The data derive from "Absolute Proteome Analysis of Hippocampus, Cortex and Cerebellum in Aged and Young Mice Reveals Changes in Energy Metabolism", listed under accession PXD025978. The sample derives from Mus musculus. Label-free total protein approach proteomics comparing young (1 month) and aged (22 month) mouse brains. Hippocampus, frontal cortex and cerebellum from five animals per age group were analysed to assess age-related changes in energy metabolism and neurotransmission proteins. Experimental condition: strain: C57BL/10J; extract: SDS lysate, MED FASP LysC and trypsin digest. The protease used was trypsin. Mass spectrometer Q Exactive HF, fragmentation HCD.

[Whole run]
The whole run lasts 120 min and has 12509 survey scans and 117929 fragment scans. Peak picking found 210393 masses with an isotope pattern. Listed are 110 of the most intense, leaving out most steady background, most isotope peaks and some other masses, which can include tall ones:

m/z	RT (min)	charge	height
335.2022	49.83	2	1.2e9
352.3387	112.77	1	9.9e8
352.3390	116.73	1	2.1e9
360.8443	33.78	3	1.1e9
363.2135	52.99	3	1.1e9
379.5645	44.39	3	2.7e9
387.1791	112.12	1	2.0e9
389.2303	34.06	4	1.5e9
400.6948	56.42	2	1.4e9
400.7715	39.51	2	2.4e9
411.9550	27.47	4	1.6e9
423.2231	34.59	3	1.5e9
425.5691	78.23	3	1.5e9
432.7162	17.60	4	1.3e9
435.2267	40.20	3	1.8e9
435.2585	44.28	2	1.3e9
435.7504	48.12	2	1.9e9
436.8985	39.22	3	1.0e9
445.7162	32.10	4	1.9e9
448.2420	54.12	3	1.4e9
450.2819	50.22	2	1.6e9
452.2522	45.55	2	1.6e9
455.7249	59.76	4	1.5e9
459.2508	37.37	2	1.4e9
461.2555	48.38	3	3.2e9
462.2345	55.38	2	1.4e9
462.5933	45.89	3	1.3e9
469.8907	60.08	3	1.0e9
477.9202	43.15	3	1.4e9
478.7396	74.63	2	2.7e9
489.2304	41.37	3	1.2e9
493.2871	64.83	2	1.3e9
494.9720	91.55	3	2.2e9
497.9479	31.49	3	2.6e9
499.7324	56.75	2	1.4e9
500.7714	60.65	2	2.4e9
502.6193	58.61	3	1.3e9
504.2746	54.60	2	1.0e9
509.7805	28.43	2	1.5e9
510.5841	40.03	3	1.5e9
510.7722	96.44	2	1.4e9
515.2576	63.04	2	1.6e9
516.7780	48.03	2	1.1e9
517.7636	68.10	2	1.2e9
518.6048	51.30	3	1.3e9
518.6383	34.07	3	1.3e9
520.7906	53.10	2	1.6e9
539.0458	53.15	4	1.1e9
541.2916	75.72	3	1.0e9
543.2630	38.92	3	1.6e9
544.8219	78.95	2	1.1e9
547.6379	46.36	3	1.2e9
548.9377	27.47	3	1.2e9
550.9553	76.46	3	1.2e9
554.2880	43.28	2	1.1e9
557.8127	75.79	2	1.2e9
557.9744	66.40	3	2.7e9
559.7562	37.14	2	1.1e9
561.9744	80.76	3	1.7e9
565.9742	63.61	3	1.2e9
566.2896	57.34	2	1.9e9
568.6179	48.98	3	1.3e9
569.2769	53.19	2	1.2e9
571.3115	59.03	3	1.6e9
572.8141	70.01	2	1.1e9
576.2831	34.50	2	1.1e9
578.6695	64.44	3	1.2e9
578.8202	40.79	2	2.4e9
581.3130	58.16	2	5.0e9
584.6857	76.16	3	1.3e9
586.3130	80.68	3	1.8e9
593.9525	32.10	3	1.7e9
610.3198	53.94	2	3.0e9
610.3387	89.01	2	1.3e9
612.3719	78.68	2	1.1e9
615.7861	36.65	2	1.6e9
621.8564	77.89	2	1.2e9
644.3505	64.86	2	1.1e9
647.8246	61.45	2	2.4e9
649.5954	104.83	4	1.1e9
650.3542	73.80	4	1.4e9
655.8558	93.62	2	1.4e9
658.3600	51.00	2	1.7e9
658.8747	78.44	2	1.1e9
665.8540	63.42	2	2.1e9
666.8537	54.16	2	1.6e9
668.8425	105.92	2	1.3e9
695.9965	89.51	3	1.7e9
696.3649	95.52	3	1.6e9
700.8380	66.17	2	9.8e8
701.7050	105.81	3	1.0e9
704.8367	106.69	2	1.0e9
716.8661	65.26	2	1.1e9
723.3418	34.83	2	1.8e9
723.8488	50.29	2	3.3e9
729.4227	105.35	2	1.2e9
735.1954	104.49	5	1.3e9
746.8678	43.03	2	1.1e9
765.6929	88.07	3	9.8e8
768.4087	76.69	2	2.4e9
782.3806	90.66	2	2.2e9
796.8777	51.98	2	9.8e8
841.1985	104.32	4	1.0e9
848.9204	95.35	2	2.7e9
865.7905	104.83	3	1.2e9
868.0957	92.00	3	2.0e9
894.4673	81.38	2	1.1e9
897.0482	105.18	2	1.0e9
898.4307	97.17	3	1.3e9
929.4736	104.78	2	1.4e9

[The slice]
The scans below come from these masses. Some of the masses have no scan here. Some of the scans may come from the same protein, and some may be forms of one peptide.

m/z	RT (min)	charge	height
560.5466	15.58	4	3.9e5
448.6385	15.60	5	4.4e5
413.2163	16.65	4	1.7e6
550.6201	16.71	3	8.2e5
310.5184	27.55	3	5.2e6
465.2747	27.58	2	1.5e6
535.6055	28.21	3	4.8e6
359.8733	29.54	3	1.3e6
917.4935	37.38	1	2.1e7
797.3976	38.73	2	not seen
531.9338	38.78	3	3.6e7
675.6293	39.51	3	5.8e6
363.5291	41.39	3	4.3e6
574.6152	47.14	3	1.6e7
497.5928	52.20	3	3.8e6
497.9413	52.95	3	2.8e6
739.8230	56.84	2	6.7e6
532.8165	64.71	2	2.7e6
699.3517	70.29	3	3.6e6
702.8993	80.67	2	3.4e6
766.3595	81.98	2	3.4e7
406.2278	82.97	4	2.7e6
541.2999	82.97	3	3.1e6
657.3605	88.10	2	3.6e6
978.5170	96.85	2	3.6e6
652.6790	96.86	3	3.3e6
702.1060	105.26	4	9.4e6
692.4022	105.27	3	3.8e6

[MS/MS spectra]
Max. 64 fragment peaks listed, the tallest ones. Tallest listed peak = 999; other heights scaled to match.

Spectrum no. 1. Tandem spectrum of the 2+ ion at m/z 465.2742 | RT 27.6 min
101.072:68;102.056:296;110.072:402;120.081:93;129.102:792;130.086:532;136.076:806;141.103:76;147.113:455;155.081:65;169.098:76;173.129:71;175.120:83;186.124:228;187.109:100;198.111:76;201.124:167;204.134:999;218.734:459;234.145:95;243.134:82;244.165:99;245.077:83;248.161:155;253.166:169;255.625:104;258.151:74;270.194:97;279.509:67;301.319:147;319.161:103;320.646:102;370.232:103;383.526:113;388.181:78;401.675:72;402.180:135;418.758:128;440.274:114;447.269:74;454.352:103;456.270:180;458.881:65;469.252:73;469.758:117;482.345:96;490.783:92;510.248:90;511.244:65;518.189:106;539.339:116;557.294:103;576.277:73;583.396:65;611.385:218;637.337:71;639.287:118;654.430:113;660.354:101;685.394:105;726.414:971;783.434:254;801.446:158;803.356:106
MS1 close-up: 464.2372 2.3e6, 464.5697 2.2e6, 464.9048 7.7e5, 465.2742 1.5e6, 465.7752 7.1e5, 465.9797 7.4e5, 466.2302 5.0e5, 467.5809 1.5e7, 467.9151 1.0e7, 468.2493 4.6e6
First choice: LRVLEDGK
Conf.: 99%
From: Kinesin-like protein KIF2A (Kif2a, P28740)
Peaks accounted for: 102.056 imm E, 129.102 y1-H2O, 130.086 y1-NH3, 147.113 y1, 186.124 y2-H2O, 187.109 y2-NH3, 204.134 y2, 253.166 b2-NH3, 270.194 b2, 319.161 y3, 454.352 a4, 456.270 parent-H2O++, 482.345 b4, 583.396 a5, 611.385 b5, 660.354 y6, 726.414 b6, 783.434 b7

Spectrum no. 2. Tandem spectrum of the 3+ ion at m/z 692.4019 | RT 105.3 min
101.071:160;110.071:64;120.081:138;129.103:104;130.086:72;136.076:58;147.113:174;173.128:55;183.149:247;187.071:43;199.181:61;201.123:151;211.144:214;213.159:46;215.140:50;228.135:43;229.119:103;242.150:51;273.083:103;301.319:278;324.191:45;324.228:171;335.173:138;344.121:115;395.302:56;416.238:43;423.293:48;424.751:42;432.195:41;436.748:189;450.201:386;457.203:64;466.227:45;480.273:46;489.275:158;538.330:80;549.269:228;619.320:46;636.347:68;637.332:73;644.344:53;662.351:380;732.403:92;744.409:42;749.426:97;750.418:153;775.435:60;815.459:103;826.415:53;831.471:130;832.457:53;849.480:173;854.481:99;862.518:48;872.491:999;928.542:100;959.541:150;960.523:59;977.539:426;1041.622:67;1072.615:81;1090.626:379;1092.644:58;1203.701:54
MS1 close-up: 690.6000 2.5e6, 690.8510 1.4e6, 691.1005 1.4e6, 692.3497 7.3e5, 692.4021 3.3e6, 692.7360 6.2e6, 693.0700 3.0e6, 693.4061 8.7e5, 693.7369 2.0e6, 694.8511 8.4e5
First choice: none found

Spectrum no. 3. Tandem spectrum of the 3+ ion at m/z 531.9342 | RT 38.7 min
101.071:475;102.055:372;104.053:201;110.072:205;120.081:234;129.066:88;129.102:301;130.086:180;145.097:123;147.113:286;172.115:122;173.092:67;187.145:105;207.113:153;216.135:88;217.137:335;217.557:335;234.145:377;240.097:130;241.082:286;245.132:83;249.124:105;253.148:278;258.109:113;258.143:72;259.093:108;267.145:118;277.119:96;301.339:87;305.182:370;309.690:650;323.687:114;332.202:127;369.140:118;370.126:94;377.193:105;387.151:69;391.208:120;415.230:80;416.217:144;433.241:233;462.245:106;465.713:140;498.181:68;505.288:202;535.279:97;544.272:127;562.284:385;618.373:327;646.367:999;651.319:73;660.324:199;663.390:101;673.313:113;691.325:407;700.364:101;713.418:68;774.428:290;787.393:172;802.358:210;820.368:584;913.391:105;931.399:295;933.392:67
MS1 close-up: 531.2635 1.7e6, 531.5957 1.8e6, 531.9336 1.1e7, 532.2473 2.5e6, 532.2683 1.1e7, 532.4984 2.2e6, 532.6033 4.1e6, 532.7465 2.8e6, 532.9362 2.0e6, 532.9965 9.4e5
First choice: SFRAALQEEEQASK
Conf.: 99%
From: Kinesin-like protein KIF2A (Kif2a, P28740)
Peaks accounted for: 101.071 imm Q, 102.055 imm E, 120.081 imm F, 129.102 y1-H2O, 130.086 y1-NH3, 147.113 y1, 207.113 a2, 216.135 y2-H2O, 234.145 y2, 240.097 int(QE-H2O), 241.082 int(EE-H2O), 258.109 int(QE), 258.143 b5-H2O++, 259.093 int(EE), 267.145 b5++, 305.182 y3, 323.687 b6++, 369.140 int(QEE-H2O), 387.151 int(QEE), 391.208 b3, 415.230 y4-H2O, 416.217 y4-NH3, 433.241 y4, 462.245 b4, 465.713 y8-H2O++, 544.272 y5-H2O, 562.284 y5, 618.373 a6, 646.367 b6, 673.313 y6-H2O, 691.325 y6, 774.428 b7, 802.358 y7-H2O, 820.368 y7, 931.399 y8-NH3

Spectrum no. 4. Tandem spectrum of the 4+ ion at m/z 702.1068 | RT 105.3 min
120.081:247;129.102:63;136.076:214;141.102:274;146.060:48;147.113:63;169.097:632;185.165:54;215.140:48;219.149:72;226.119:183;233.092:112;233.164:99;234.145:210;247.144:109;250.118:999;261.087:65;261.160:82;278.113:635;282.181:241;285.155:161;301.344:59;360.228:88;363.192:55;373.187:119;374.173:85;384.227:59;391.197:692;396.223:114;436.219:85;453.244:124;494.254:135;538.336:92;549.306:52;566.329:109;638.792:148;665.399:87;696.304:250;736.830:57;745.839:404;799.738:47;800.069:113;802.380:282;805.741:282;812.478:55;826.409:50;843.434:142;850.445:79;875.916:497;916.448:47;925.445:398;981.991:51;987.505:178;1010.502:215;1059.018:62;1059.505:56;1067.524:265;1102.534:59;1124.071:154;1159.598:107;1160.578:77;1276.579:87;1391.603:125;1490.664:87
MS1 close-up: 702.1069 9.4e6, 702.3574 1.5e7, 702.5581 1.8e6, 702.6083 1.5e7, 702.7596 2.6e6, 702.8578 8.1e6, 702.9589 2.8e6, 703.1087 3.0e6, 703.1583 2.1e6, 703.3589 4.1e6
First choice: NYLPAINGIVFLVDCADHSRLMESK
Conf.: 99%
From: Small COPII coat GTPase SAR1A (Sar1a, P36536)
Peaks accounted for: 120.081 imm F, 129.102 y1-H2O, 136.076 imm Y, 141.102 int(PA-CO), 147.113 y1, 169.097 int(PA), 219.149 int(VF-CO), 233.164 int(FL-CO), 234.145 y2, 247.144 int(VF), 250.118 a2, 261.087 b2-NH3, 261.160 int(FL), 278.113 b2, 282.181 int(LPA), 285.155 int(ING), 360.228 int(IVF), 373.187 b3-H2O, 374.173 b3-NH3, 384.227 int(NGIV), 391.197 b3, 396.223 int(PAIN), 453.244 int(PAING), 494.254 y8++, 566.329 int(PAINGI), 638.792 y11++, 696.304 y12++, 736.830 y13-H2O++, 745.839 y13++, 802.380 y14++, 805.741 y22+++, 826.409 b8-NH3, 843.434 b8, 850.445 y7, 875.916 y15++, 916.448 y16-H2O++, 925.445 y16++, 981.991 y17++, 987.505 y8, 1010.502 y18++, 1059.018 y19-NH3++, 1067.524 y19++, 1102.534 y9, 1124.071 y20++, 1276.579 y11, 1391.603 y12, 1490.664 y13

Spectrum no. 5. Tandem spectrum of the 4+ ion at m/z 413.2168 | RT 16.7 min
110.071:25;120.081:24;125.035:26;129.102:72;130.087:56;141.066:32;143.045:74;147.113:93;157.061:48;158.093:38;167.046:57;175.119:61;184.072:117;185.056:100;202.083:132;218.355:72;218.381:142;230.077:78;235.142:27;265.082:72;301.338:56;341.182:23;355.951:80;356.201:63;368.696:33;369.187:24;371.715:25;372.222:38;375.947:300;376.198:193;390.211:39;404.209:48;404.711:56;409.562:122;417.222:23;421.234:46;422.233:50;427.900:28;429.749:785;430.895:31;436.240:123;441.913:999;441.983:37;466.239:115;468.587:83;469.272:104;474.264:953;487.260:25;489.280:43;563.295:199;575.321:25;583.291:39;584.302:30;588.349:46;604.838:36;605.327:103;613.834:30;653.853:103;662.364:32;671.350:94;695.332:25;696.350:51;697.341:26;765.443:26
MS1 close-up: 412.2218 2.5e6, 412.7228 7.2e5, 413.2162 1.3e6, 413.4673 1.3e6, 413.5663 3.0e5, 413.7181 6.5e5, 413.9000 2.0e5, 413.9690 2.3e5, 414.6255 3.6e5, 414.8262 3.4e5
First choice: NDPPPRDNRVVGSAR
Conf.: 99%
From: Kinesin-like protein KIF2A (Kif2a, P28740)
Peaks accounted for: 158.093 y1-NH3, 175.119 y1, 202.083 a2, 230.077 b2, 355.951 y13++++, 356.201 y13++++ iso1, 369.187 int(PRD), 390.211 y4, 409.562 y11+++, 421.234 y8-NH3++, 429.749 y8++, 441.913 y12+++, 466.239 int(PPRD), 474.264 y13+++, 487.260 y9++, 489.280 y5, 563.295 int(PPPRD), 588.349 y6, 604.838 y11-H2O++, 605.327 y11-NH3++, 613.834 y11++, 653.853 y12-NH3++, 662.364 y12++

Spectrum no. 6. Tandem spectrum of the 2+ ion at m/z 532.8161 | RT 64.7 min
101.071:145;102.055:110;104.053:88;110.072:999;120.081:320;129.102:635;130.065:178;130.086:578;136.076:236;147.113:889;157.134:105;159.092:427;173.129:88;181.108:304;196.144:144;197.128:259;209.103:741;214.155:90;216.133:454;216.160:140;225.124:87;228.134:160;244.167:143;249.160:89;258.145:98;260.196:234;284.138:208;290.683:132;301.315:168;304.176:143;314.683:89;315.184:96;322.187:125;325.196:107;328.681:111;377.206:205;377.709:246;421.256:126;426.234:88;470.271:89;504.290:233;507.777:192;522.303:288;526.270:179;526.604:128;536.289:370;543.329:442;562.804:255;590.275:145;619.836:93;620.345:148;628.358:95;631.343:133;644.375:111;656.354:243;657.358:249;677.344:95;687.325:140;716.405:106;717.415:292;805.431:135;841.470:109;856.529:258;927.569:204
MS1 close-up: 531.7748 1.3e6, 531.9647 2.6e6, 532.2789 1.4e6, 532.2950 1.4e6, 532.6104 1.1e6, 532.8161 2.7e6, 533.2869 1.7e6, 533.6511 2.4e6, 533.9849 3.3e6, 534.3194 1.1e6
First choice: HALVTPWLK
Conf.: 99%
From: E3 ubiquitin-protein ligase listerin (Ltn1, Q6A009)
Peaks accounted for: 110.072 imm H, 129.102 y1-H2O, 130.086 y1-NH3, 147.113 y1, 159.092 imm W, 181.108 a2, 209.103 b2, 260.196 y2, 284.138 int(PW), 304.176 b3-H2O, 322.187 b3, 421.256 b4, 504.290 b5-H2O, 522.303 b5, 543.329 y4, 644.375 y5, 805.431 b7, 856.529 y7, 927.569 y8

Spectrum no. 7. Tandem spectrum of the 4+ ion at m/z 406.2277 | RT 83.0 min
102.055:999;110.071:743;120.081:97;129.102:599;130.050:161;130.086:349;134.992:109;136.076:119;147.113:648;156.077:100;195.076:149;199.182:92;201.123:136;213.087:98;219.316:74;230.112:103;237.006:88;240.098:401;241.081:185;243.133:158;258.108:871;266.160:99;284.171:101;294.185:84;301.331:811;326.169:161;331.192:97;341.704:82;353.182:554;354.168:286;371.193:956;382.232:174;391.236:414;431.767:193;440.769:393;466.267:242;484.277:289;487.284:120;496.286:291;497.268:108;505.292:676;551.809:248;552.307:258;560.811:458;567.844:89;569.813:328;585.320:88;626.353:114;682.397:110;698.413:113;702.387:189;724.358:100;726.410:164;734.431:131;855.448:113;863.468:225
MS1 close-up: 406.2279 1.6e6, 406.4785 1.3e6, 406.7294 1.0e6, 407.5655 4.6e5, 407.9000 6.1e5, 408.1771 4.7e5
First choice: QEILEEVVRELHK
Conf.: 99%
From: Ena/VASP-like protein (Evl, P70429)
Peaks accounted for: 102.055 imm E, 110.071 imm H, 129.102 y1-H2O, 130.086 y1-NH3, 147.113 y1, 230.112 a2, 240.098 b2-H2O, 241.081 b2-NH3, 243.133 int(EI), 258.108 b2, 266.160 y2-H2O, 284.171 y2, 294.185 y7+++, 341.704 y5++, 353.182 b3-H2O, 354.168 b3-NH3, 371.193 b3, 382.232 y6-H2O++, 391.236 y6++, 431.767 y7-H2O++, 440.769 y7++, 466.267 b4-H2O, 484.277 b4, 496.286 y8-H2O++, 505.292 y8++, 560.811 y9-H2O++, 569.813 y9++, 626.353 y10++, 682.397 y5, 724.358 b6-H2O

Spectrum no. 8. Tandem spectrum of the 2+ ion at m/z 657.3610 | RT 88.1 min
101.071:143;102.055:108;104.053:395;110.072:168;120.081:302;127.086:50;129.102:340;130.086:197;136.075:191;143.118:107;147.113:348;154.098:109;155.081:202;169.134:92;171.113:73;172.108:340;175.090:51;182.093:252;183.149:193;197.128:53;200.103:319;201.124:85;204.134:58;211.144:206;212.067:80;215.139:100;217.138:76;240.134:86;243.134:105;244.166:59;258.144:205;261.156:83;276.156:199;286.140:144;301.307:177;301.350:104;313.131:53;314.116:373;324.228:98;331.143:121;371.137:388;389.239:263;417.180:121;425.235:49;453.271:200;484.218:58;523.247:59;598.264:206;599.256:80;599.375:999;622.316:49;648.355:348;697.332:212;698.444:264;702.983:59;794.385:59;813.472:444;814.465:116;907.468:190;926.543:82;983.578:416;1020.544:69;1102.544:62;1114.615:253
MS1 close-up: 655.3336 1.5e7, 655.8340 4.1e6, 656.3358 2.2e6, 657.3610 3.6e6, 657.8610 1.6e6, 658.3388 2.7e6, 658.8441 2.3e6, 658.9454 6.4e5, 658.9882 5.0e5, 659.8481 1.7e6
First choice: QAMGLDVPIIEK
Conf.: 99%
From: Phosphatidylinositide phosphatase SAC2 (Inpp5f, Q8CDA1)
Peaks accounted for: 101.071 a1, 102.055 imm E, 104.053 imm M, 129.102 y1-H2O, 130.086 y1-NH3, 143.118 int(GL-CO), 147.113 y1, 169.134 int(VP-CO), 171.113 int(GL), 172.108 a2, 182.093 b2-H2O, 183.149 int(PI-CO), 197.128 int(VP), 200.103 b2, 211.144 int(PI), 215.139 int(IE-CO), 243.134 int(IE), 258.144 y2-H2O, 276.156 y2, 286.140 int(GLD), 313.131 b3-H2O, 314.116 b3-NH3, 324.228 int(PII), 331.143 b3, 371.137 b4-NH3, 389.239 y3, 417.180 int(MGLD), 453.271 int(PIIE), 484.218 b5-NH3, 598.264 b6-H2O, 599.375 y5, 648.355 parent-H2O++, 697.332 b7-H2O, 698.444 y6, 794.385 b8-H2O, 813.472 y7, 907.468 b9-H2O, 983.578 y9, 1114.615 y10

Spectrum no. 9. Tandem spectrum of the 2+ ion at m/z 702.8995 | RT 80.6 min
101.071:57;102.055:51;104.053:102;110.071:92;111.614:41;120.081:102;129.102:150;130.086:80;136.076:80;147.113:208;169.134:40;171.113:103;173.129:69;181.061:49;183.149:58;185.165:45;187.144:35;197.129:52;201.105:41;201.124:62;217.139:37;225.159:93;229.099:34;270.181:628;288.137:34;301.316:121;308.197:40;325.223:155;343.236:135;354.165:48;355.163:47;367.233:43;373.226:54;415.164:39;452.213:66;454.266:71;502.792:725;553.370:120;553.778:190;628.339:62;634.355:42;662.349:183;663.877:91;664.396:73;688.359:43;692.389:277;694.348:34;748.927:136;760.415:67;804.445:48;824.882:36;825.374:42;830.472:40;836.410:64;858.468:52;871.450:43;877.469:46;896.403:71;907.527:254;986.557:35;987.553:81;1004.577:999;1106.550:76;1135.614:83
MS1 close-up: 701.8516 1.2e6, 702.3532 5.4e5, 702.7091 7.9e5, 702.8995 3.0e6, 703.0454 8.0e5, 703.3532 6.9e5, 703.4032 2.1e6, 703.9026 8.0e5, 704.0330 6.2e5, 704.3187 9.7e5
First choice: LGVMPPEQPLPVK
Conf.: 99%
From: Phosphatidylinositide phosphatase SAC2 (Inpp5f, Q8CDA1)
Peaks accounted for: 101.071 imm Q, 102.055 imm E, 104.053 imm M, 129.102 y1-H2O, 130.086 y1-NH3, 147.113 y1, 169.134 int(PV-CO), 171.113 b2, 197.129 int(PV), 201.105 int(MP-CO), 229.099 int(MP), 270.181 b3, 288.137 int(GVM), 308.197 int(PLP), 325.223 y3-H2O, 343.236 y3, 355.163 int(PEQ), 452.213 int(PPEQ), 454.266 y8++, 502.792 y9++, 553.370 y5, 662.349 int(PPEQPL), 664.396 y6-NH3, 907.527 y8, 987.553 y9-NH3, 1004.577 y9, 1135.614 y10

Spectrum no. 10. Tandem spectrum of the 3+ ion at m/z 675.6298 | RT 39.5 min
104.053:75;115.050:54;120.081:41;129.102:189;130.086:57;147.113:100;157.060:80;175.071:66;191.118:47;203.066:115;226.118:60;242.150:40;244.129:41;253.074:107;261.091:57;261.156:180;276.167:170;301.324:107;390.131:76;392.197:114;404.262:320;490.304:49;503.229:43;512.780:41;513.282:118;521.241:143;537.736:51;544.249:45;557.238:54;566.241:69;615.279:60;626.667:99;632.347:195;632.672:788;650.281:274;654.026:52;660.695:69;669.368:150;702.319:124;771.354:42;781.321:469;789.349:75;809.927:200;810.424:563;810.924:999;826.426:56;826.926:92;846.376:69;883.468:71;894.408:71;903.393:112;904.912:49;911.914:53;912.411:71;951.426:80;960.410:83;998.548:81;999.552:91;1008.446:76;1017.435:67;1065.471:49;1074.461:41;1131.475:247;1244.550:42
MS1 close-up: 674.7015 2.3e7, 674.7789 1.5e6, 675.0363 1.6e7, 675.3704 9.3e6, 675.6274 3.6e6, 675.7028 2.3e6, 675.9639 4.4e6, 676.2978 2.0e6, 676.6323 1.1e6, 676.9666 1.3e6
First choice: SDANRASSGGGGGGLMEEMNK
Conf.: 99%
From: Ena/VASP-like protein (Evl, P70429)
Peaks accounted for: 104.053 imm M, 129.102 y1-H2O, 130.086 y1-NH3, 147.113 y1, 175.071 a2, 203.066 b2, 244.129 y2-NH3, 261.156 y2, 390.131 int(MEE), 392.197 y3, 503.229 y4-H2O, 521.241 y4, 537.736 b13++, 544.249 b5, 557.238 b14-H2O++, 566.241 b14++, 615.279 b6, 650.281 y5, 702.319 b7, 781.321 y6, 789.349 b8, 846.376 b9, 894.408 y7, 903.393 b10, 911.914 y19++, 912.411 y19++ iso1, 951.426 y8, 960.410 b11, 1008.446 y9, 1017.435 b12, 1065.471 y10, 1074.461 b13, 1131.475 b14, 1244.550 b15

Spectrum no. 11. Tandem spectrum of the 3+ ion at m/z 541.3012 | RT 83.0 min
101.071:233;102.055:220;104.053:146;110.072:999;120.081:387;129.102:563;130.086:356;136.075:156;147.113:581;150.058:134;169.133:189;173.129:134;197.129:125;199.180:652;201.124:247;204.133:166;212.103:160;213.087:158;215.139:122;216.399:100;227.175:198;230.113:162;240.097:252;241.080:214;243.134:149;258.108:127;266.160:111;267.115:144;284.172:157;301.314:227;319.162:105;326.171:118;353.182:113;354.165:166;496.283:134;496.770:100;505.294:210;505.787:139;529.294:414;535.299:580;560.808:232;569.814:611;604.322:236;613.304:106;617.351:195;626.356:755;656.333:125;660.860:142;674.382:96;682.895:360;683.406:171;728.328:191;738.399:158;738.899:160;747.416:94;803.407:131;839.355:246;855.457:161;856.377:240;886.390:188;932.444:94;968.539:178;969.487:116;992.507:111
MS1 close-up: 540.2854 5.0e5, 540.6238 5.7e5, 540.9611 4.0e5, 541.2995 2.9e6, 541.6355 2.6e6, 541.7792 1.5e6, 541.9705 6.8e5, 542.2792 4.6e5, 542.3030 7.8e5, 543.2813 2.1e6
Same neutral mass as scan 7, at another charge and at about the same time. The peaks in common include that scan's b2, y1, y2, y8++, y9++ and y10++.
First choice: QEILEEVVRELHK
Conf.: 99%
From: Ena/VASP-like protein (Evl, P70429)
Peaks accounted for: 101.071 a1, 102.055 imm E, 110.072 imm H, 129.102 y1-H2O, 130.086 y1-NH3, 147.113 y1, 199.180 int(IL-CO), 215.139 int(EI-CO), 227.175 int(IL), 230.113 a2, 240.097 b2-H2O, 241.080 b2-NH3, 243.134 int(EI), 258.108 b2, 266.160 y2-H2O, 284.172 y2, 353.182 b3-H2O, 354.165 b3-NH3, 496.283 y8-H2O++, 505.294 y8++, 535.299 parent-H2O+++, 560.808 y9-H2O++, 569.814 y9++, 604.322 b10-H2O++, 617.351 y10-H2O++, 626.356 y10++, 660.860 b11-H2O++, 674.382 y11-NH3++, 682.895 y11++, 738.399 b12++, 738.899 y12-NH3++, 747.416 y12++

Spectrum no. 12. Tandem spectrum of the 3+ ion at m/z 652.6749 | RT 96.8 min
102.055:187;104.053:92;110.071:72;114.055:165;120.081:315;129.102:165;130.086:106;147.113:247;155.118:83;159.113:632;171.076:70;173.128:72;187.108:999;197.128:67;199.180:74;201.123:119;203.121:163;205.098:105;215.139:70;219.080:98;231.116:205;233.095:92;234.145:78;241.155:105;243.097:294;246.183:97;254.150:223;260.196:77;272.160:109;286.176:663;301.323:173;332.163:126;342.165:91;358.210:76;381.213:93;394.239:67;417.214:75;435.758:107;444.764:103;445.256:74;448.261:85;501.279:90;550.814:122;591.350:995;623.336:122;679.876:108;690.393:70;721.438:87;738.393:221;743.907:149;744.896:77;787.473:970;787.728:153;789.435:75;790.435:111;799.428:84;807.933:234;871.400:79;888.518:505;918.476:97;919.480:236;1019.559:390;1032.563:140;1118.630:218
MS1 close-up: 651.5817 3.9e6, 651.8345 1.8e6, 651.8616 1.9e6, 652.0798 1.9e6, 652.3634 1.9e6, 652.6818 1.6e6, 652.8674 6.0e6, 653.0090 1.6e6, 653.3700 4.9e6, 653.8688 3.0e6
First choice: (+42.01)-AEVQQLRVQEAVDAMVK
Conf.: 90%
From: Protein FAM136A (Fam136a, Q9CR98)
Peaks accounted for: 102.055 imm E, 104.053 imm M, 114.055 b1, 129.102 y1-H2O, 130.086 y1-NH3, 147.113 y1, 243.097 b2, 246.183 y2, 342.165 b3, 448.261 y4, 623.336 y11++, 679.876 y12++, 743.907 y13++, 799.428 y14-NH3++, 807.933 y14++
Likely also present: SVVMTPVPLFSK, charge 2, m/z 652.87; its peaks: 187.108 b2, 234.145 y2, 286.176 b3, 381.213 y3, 417.214 b4, 591.350 y5, 787.473 y7, 888.518 y8, 1019.559 y9, 1118.630 y10

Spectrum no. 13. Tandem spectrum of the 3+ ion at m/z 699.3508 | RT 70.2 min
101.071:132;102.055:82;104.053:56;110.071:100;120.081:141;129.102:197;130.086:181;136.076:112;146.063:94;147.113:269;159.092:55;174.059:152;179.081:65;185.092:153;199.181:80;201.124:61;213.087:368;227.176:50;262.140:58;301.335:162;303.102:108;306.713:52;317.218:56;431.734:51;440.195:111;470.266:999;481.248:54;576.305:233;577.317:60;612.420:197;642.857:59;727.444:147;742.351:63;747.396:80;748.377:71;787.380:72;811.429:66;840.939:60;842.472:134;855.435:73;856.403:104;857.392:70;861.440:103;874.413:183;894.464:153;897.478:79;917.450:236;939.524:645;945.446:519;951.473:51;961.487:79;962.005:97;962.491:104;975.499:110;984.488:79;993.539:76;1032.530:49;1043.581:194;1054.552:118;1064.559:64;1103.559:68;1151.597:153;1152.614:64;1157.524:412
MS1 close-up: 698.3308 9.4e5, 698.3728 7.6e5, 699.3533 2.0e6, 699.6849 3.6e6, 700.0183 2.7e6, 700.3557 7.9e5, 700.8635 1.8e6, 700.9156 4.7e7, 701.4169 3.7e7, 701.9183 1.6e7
First choice: none found

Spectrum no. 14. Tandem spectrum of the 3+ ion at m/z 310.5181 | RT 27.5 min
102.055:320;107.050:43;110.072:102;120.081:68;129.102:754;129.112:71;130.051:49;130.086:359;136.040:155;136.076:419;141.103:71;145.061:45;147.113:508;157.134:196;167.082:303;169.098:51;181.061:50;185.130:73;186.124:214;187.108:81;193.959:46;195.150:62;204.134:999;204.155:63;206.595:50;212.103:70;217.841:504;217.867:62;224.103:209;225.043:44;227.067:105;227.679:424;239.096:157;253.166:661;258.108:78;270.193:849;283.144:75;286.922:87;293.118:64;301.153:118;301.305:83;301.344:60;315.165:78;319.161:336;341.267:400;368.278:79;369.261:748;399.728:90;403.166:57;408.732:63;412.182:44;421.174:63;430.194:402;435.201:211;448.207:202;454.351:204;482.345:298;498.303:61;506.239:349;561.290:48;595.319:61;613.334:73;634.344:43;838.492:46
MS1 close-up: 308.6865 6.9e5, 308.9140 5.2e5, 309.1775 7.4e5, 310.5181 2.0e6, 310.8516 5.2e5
The same neutral mass as scan 1, at another charge and at about the same time. Recurring here: scan 1's b2, b4, y1, y2 and y3.
First choice: LRVLEDGK
Conf.: 99%
From: Kinesin-like protein KIF2A (Kif2a, P28740)
Peaks accounted for: 102.055 imm E, 129.102 y1-H2O, 129.112 imm R, 130.086 y1-NH3, 147.113 y1, 186.124 y2-H2O, 187.108 y2-NH3, 204.134 y2, 253.166 b2-NH3, 270.193 b2, 301.153 y3-H2O, 319.161 y3, 341.267 a3, 369.261 b3, 399.728 y7-H2O++, 408.732 y7++, 430.194 y4-H2O, 448.207 y4, 454.351 a4, 482.345 b4, 498.303 int(RVLE), 561.290 y5

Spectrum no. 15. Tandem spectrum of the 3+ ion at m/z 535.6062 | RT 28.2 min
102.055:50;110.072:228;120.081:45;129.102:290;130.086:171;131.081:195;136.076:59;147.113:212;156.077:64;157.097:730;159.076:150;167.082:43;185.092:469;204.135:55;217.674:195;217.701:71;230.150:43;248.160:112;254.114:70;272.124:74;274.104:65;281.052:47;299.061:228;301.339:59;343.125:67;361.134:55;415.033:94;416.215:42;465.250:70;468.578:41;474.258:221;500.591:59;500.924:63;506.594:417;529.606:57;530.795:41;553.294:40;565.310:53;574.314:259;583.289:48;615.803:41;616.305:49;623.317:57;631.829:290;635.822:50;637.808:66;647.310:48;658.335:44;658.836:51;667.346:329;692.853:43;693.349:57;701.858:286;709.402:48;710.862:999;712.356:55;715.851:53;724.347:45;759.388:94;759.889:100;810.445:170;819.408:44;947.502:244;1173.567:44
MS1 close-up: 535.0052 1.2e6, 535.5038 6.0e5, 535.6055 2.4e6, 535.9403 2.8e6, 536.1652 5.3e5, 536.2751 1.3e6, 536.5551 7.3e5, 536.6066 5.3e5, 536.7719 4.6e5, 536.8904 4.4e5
First choice: SPSADSIHTRTGFTK
Conf.: 99%
From: Phosphatidylinositide phosphatase SAC2 (Inpp5f, Q8CDA1)
Peaks accounted for: 110.072 imm H, 120.081 imm F, 129.102 y1-H2O, 130.086 y1-NH3, 131.081 int(SA-CO), 147.113 y1, 157.097 a2, 159.076 int(SA), 167.082 b2-H2O, 185.092 b2, 230.150 y2-H2O, 248.160 y2, 254.114 b3-H2O, 272.124 b3, 274.104 int(SAD), 361.134 int(SADS), 465.250 y8-H2O++, 474.258 y8++, 506.594 y14+++, 529.606 parent-H2O+++, 530.795 y9++, 553.294 y5, 565.310 y10-H2O++, 574.314 y10++, 623.317 y11-NH3++, 631.829 y11++, 658.335 y12-H2O++, 658.836 y12-NH3++, 667.346 y12++, 701.858 y13-H2O++, 709.402 y6, 710.862 y13++, 759.388 y14++, 759.889 y14++ iso1, 810.445 y7, 947.502 y8

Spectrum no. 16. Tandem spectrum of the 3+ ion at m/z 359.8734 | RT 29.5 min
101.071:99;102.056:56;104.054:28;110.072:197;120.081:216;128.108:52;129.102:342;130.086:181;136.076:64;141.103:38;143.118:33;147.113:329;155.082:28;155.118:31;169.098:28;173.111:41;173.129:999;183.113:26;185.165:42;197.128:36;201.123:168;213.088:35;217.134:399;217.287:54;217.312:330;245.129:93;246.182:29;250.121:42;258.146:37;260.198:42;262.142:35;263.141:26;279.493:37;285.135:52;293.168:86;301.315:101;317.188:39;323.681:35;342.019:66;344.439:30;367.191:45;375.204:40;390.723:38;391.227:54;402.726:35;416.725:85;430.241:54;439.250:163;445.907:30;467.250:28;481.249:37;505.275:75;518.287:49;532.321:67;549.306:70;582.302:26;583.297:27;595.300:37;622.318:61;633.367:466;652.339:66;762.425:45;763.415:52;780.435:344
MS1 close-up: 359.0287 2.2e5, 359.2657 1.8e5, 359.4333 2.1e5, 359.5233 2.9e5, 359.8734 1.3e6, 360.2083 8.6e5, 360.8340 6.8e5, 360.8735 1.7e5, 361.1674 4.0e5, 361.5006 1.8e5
First choice: TVPFTARTGK
Conf.: 99%
From: Isoform 2 of Formin-like protein 1 (Fmnl1, Q9JL26-2) (or a close relative)
Peaks accounted for: 120.081 imm F, 129.102 y1-H2O, 130.086 y1-NH3, 147.113 y1, 173.129 a2, 183.113 b2-H2O, 197.128 int(VP), 201.123 b2, 217.134 int(PF-CO), 245.129 int(PF), 293.168 y8+++, 317.188 y6++, 390.723 y7++, 430.241 y8-H2O++, 439.250 y8++, 532.321 y5, 633.367 y6, 762.425 y7-H2O, 763.415 y7-NH3, 780.435 y7

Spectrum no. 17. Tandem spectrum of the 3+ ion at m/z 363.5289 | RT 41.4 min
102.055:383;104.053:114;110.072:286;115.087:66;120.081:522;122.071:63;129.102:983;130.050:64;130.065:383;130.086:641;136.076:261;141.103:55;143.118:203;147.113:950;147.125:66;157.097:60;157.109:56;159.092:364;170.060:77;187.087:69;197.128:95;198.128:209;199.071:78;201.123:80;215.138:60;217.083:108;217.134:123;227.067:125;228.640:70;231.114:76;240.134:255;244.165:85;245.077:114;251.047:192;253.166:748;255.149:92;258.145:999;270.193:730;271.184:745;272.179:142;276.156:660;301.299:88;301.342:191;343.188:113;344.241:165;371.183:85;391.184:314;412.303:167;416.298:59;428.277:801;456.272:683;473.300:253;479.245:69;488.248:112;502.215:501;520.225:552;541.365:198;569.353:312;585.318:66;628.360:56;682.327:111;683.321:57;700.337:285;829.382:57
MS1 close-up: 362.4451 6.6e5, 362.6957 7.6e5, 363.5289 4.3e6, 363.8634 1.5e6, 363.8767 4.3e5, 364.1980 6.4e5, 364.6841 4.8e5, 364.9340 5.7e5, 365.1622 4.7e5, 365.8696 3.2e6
First choice: IRWIEDEK
Conf.: 99%
From: Kinesin-like protein KIF2A (Kif2a, P28740)
Peaks accounted for: 102.055 imm E, 129.102 y1-H2O, 130.086 y1-NH3, 147.113 y1, 159.092 imm W, 187.087 y3-H2O++, 217.083 int(ED-CO), 227.067 int(ED-H2O), 228.640 b3++, 245.077 int(ED), 253.166 b2-NH3, 258.145 y2-H2O, 270.193 b2, 276.156 y2, 343.188 int(RW), 391.184 y3, 428.277 a3, 456.272 b3, 479.245 y7-H2O++, 488.248 y7++, 502.215 y4-H2O, 520.225 y4, 541.365 a4, 569.353 b4, 585.318 int(RWIE)

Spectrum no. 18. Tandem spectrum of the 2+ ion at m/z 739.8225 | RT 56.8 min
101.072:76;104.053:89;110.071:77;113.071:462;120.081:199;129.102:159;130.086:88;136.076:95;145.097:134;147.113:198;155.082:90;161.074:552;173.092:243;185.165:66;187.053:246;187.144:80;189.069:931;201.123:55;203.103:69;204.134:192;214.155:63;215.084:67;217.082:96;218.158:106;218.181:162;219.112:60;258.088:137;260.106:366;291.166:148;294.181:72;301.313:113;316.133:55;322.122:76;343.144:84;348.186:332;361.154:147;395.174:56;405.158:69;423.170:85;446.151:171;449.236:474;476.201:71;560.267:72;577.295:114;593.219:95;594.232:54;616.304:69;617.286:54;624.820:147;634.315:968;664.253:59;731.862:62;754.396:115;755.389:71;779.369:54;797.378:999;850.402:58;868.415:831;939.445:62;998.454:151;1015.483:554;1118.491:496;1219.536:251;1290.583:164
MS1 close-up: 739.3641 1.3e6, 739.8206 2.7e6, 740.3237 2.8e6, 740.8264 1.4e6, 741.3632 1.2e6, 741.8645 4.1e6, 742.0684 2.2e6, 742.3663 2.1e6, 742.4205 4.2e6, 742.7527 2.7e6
First choice: GMATCFAYGQTGSGK
Conf.: 99%
From: Kinesin-like protein KIF2A (Kif2a, P28740) (or a close relative)
Peaks accounted for: 101.072 imm Q, 104.053 imm M, 120.081 imm F, 129.102 y1-H2O, 130.086 y1-NH3, 136.076 imm Y, 145.097 int(AT-CO), 147.113 y1, 155.082 int(AT-H2O), 161.074 a2, 173.092 int(AT), 189.069 b2, 204.134 y2, 219.112 int(FA), 260.106 b3, 291.166 y3, 322.122 int(CFA), 343.144 b4-H2O, 348.186 y4, 361.154 b4, 423.170 int(ATCF), 446.151 b5-H2O, 449.236 y5, 560.267 y6-NH3, 577.295 y6, 593.219 b6-H2O, 616.304 y7-H2O, 617.286 y7-NH3, 634.315 y7, 664.253 b7-H2O, 779.369 y8-H2O, 797.378 y8, 850.402 y9-H2O, 868.415 y9, 998.454 y10-NH3, 1015.483 y10, 1118.491 y11, 1219.536 y12, 1290.583 y13

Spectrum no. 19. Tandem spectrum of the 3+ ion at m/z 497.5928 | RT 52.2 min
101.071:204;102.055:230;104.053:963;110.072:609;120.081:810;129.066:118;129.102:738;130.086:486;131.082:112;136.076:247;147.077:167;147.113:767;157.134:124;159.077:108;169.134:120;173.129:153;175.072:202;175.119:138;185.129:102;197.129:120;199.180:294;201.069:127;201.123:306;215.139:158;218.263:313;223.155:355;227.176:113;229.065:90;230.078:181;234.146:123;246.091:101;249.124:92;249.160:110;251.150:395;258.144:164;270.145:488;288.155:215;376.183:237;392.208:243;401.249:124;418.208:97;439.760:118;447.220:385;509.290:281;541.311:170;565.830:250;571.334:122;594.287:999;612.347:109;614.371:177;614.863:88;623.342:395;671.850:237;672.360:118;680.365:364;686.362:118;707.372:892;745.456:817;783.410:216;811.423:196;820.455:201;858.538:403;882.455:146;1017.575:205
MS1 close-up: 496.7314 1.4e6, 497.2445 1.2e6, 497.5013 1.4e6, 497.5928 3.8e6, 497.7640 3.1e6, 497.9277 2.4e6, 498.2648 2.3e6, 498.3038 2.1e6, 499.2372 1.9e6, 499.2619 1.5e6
First choice: MNDLSEIRSVAQK
Conf.: 99%
From: Phosphatidylinositide phosphatase SAC2 (Inpp5f, Q8CDA1)
Peaks accounted for: 101.071 imm Q, 102.055 imm E, 104.053 imm M, 129.102 y1-H2O, 130.086 y1-NH3, 147.113 y1, 229.065 b2-NH3, 246.091 b2, 258.144 y2-NH3, 401.249 y7++, 509.290 y9++, 565.830 y10++, 623.342 y11++, 671.850 y12-NH3++, 680.365 y12++, 1017.575 y9
Likely also present: SSIIFAGGDK, charge 2, m/z 497.76; its peaks: 175.072 b2, 288.155 b3, 376.183 y4, 447.220 y5, 594.287 y6, 707.372 y7, 820.455 y8

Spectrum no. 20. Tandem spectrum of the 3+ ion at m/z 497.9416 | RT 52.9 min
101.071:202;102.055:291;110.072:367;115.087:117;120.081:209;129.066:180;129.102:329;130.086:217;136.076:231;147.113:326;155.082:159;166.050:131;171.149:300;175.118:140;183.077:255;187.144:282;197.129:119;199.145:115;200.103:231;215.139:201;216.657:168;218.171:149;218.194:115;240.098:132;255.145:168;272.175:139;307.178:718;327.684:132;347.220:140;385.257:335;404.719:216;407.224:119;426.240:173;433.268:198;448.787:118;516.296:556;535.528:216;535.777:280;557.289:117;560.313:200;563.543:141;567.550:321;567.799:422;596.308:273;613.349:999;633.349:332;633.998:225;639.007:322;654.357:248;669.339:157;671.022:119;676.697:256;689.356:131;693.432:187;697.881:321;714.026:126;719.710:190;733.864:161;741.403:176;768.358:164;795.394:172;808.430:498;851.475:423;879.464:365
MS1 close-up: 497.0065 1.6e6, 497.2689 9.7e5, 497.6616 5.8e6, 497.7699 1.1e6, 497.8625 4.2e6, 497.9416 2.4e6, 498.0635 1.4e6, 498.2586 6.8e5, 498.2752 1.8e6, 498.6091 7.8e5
First choice: PEVRTAPGAPMLPR
Conf.: 90%
Peaks accounted for: 102.055 imm E, 175.118 y1, 255.145 y2-NH3, 272.175 y2, 307.178 y5++, 327.684 b6++, 385.257 y3, 404.719 b8++, 516.296 y4, 613.349 y5, 654.357 b6, 697.881 y13++, 741.403 y7, 808.430 b8, 851.475 a9, 879.464 b9

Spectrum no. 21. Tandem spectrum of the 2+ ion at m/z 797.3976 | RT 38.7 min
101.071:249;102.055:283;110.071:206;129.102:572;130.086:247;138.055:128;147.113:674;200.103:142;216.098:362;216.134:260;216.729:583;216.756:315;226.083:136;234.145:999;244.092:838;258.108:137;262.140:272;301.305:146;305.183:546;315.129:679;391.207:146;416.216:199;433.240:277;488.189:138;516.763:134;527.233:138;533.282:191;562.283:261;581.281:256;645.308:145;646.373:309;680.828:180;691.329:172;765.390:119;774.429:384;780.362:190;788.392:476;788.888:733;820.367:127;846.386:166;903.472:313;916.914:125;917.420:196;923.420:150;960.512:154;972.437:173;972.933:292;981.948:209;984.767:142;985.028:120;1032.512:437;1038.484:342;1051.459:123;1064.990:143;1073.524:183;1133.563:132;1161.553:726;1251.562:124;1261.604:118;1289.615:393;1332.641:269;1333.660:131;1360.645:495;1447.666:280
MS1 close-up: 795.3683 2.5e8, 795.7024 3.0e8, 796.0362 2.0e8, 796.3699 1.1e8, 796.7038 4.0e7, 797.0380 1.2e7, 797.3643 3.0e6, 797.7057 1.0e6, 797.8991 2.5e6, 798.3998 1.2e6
Same neutral mass as scan 3, in a different charge state and at about the same time. Recurring here: scan 3's b7, y1, y2, y3, y4, y5, y6 and y7.
First choice: SFRAALQEEEQASK
Conf.: 99%
From: Kinesin-like protein KIF2A (Kif2a, P28740)
Peaks accounted for: 101.071 imm Q, 102.055 imm E, 129.102 y1-H2O, 130.086 y1-NH3, 147.113 y1, 200.103 int(QA), 216.134 y2-H2O, 234.145 y2, 258.108 int(QE), 305.183 y3, 391.207 b3, 416.216 y4-NH3, 433.240 y4, 516.763 b9++, 533.282 b5, 562.283 y5, 581.281 b10++, 645.308 b11++, 646.373 b6, 680.828 b12++, 691.329 y6, 774.429 b7, 788.392 parent-H2O++, 788.888 parent-NH3++, 820.367 y7, 903.472 b8, 1032.512 b9, 1133.563 a10, 1161.553 b10, 1289.615 b11, 1360.645 b12, 1447.666 b13

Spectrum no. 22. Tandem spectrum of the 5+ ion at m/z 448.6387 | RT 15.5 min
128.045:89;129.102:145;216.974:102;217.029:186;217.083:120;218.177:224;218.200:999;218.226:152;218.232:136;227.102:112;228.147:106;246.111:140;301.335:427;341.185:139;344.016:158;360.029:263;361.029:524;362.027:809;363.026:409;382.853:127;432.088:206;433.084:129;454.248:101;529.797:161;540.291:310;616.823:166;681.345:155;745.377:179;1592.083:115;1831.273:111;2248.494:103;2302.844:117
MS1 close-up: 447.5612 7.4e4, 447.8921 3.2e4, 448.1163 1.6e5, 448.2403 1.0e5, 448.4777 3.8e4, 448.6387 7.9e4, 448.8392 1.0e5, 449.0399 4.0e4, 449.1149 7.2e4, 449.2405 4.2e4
First choice: ARPSQLPEQSSSAQQNARRK
Conf.: 90%
From: a variant or close relative of Kinesin-like protein KIF2A (Kif2a, P28740)
Peaks accounted for: 129.102 y1-H2O, 228.147 b2, 454.248 y12+++, 529.797 y9++, 540.291 b5, 616.823 y11++, 745.377 y13++

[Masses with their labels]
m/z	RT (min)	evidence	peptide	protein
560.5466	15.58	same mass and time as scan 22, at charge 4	ARPSQLPEQSSSAQQNARRK	a variant or close relative of Kif2a
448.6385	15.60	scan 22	ARPSQLPEQSSSAQQNARRK	a variant or close relative of Kif2a
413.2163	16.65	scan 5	NDPPPRDNRVVGSAR	Kif2a
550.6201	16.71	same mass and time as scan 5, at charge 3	NDPPPRDNRVVGSAR	Kif2a
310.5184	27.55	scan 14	LRVLEDGK	Kif2a
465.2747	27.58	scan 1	LRVLEDGK	Kif2a
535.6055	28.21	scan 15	SPSADSIHTRTGFTK	Inpp5f
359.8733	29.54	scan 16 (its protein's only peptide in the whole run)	TVPFTARTGK	Fmnl1 (or a close relative) (rests on one peptide)
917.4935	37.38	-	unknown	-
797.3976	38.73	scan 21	SFRAALQEEEQASK	Kif2a
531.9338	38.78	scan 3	SFRAALQEEEQASK	Kif2a
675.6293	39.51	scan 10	SDANRASSGGGGGGLMEEMNK	Evl
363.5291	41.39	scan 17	IRWIEDEK	Kif2a
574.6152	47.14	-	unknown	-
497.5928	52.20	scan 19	MNDLSEIRSVAQK	Inpp5f
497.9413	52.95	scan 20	PEVRTAPGAPMLPR	-
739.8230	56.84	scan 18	GMATCFAYGQTGSGK	Kif2a (or a close relative)
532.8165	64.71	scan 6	HALVTPWLK	Ltn1
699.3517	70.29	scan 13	unknown	-
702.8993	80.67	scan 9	LGVMPPEQPLPVK	Inpp5f
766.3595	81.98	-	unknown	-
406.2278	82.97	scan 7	QEILEEVVRELHK	Evl
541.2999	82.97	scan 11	QEILEEVVRELHK	Evl
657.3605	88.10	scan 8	QAMGLDVPIIEK	Inpp5f
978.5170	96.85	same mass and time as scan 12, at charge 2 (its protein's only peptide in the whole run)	(+42.01)-AEVQQLRVQEAVDAMVK	Fam136a (rests on one peptide)
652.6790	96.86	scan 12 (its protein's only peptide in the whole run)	(+42.01)-AEVQQLRVQEAVDAMVK	Fam136a (rests on one peptide)
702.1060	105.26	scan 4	NYLPAINGIVFLVDCADHSRLMESK	Sar1a
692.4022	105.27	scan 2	unknown	-

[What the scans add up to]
- Scans 1, 3, 5, 14, 17, 18, 21 and 22: 6 peptides of Kinesin-like protein KIF2A (Kif2a, P28740) or of its close relatives.
- Scans 7, 10 and 11: 2 peptides of Ena/VASP-like protein (Evl, P70429). These scans cover residues 251-271 and 383-395 of its 414 residues.
- Scans 8, 9, 15 and 19: 4 peptides of Phosphatidylinositide phosphatase SAC2 (Inpp5f, Q8CDA1). These scans cover residues 484-496, 735-746, 941-955 and 972-984 of its 1132 residues.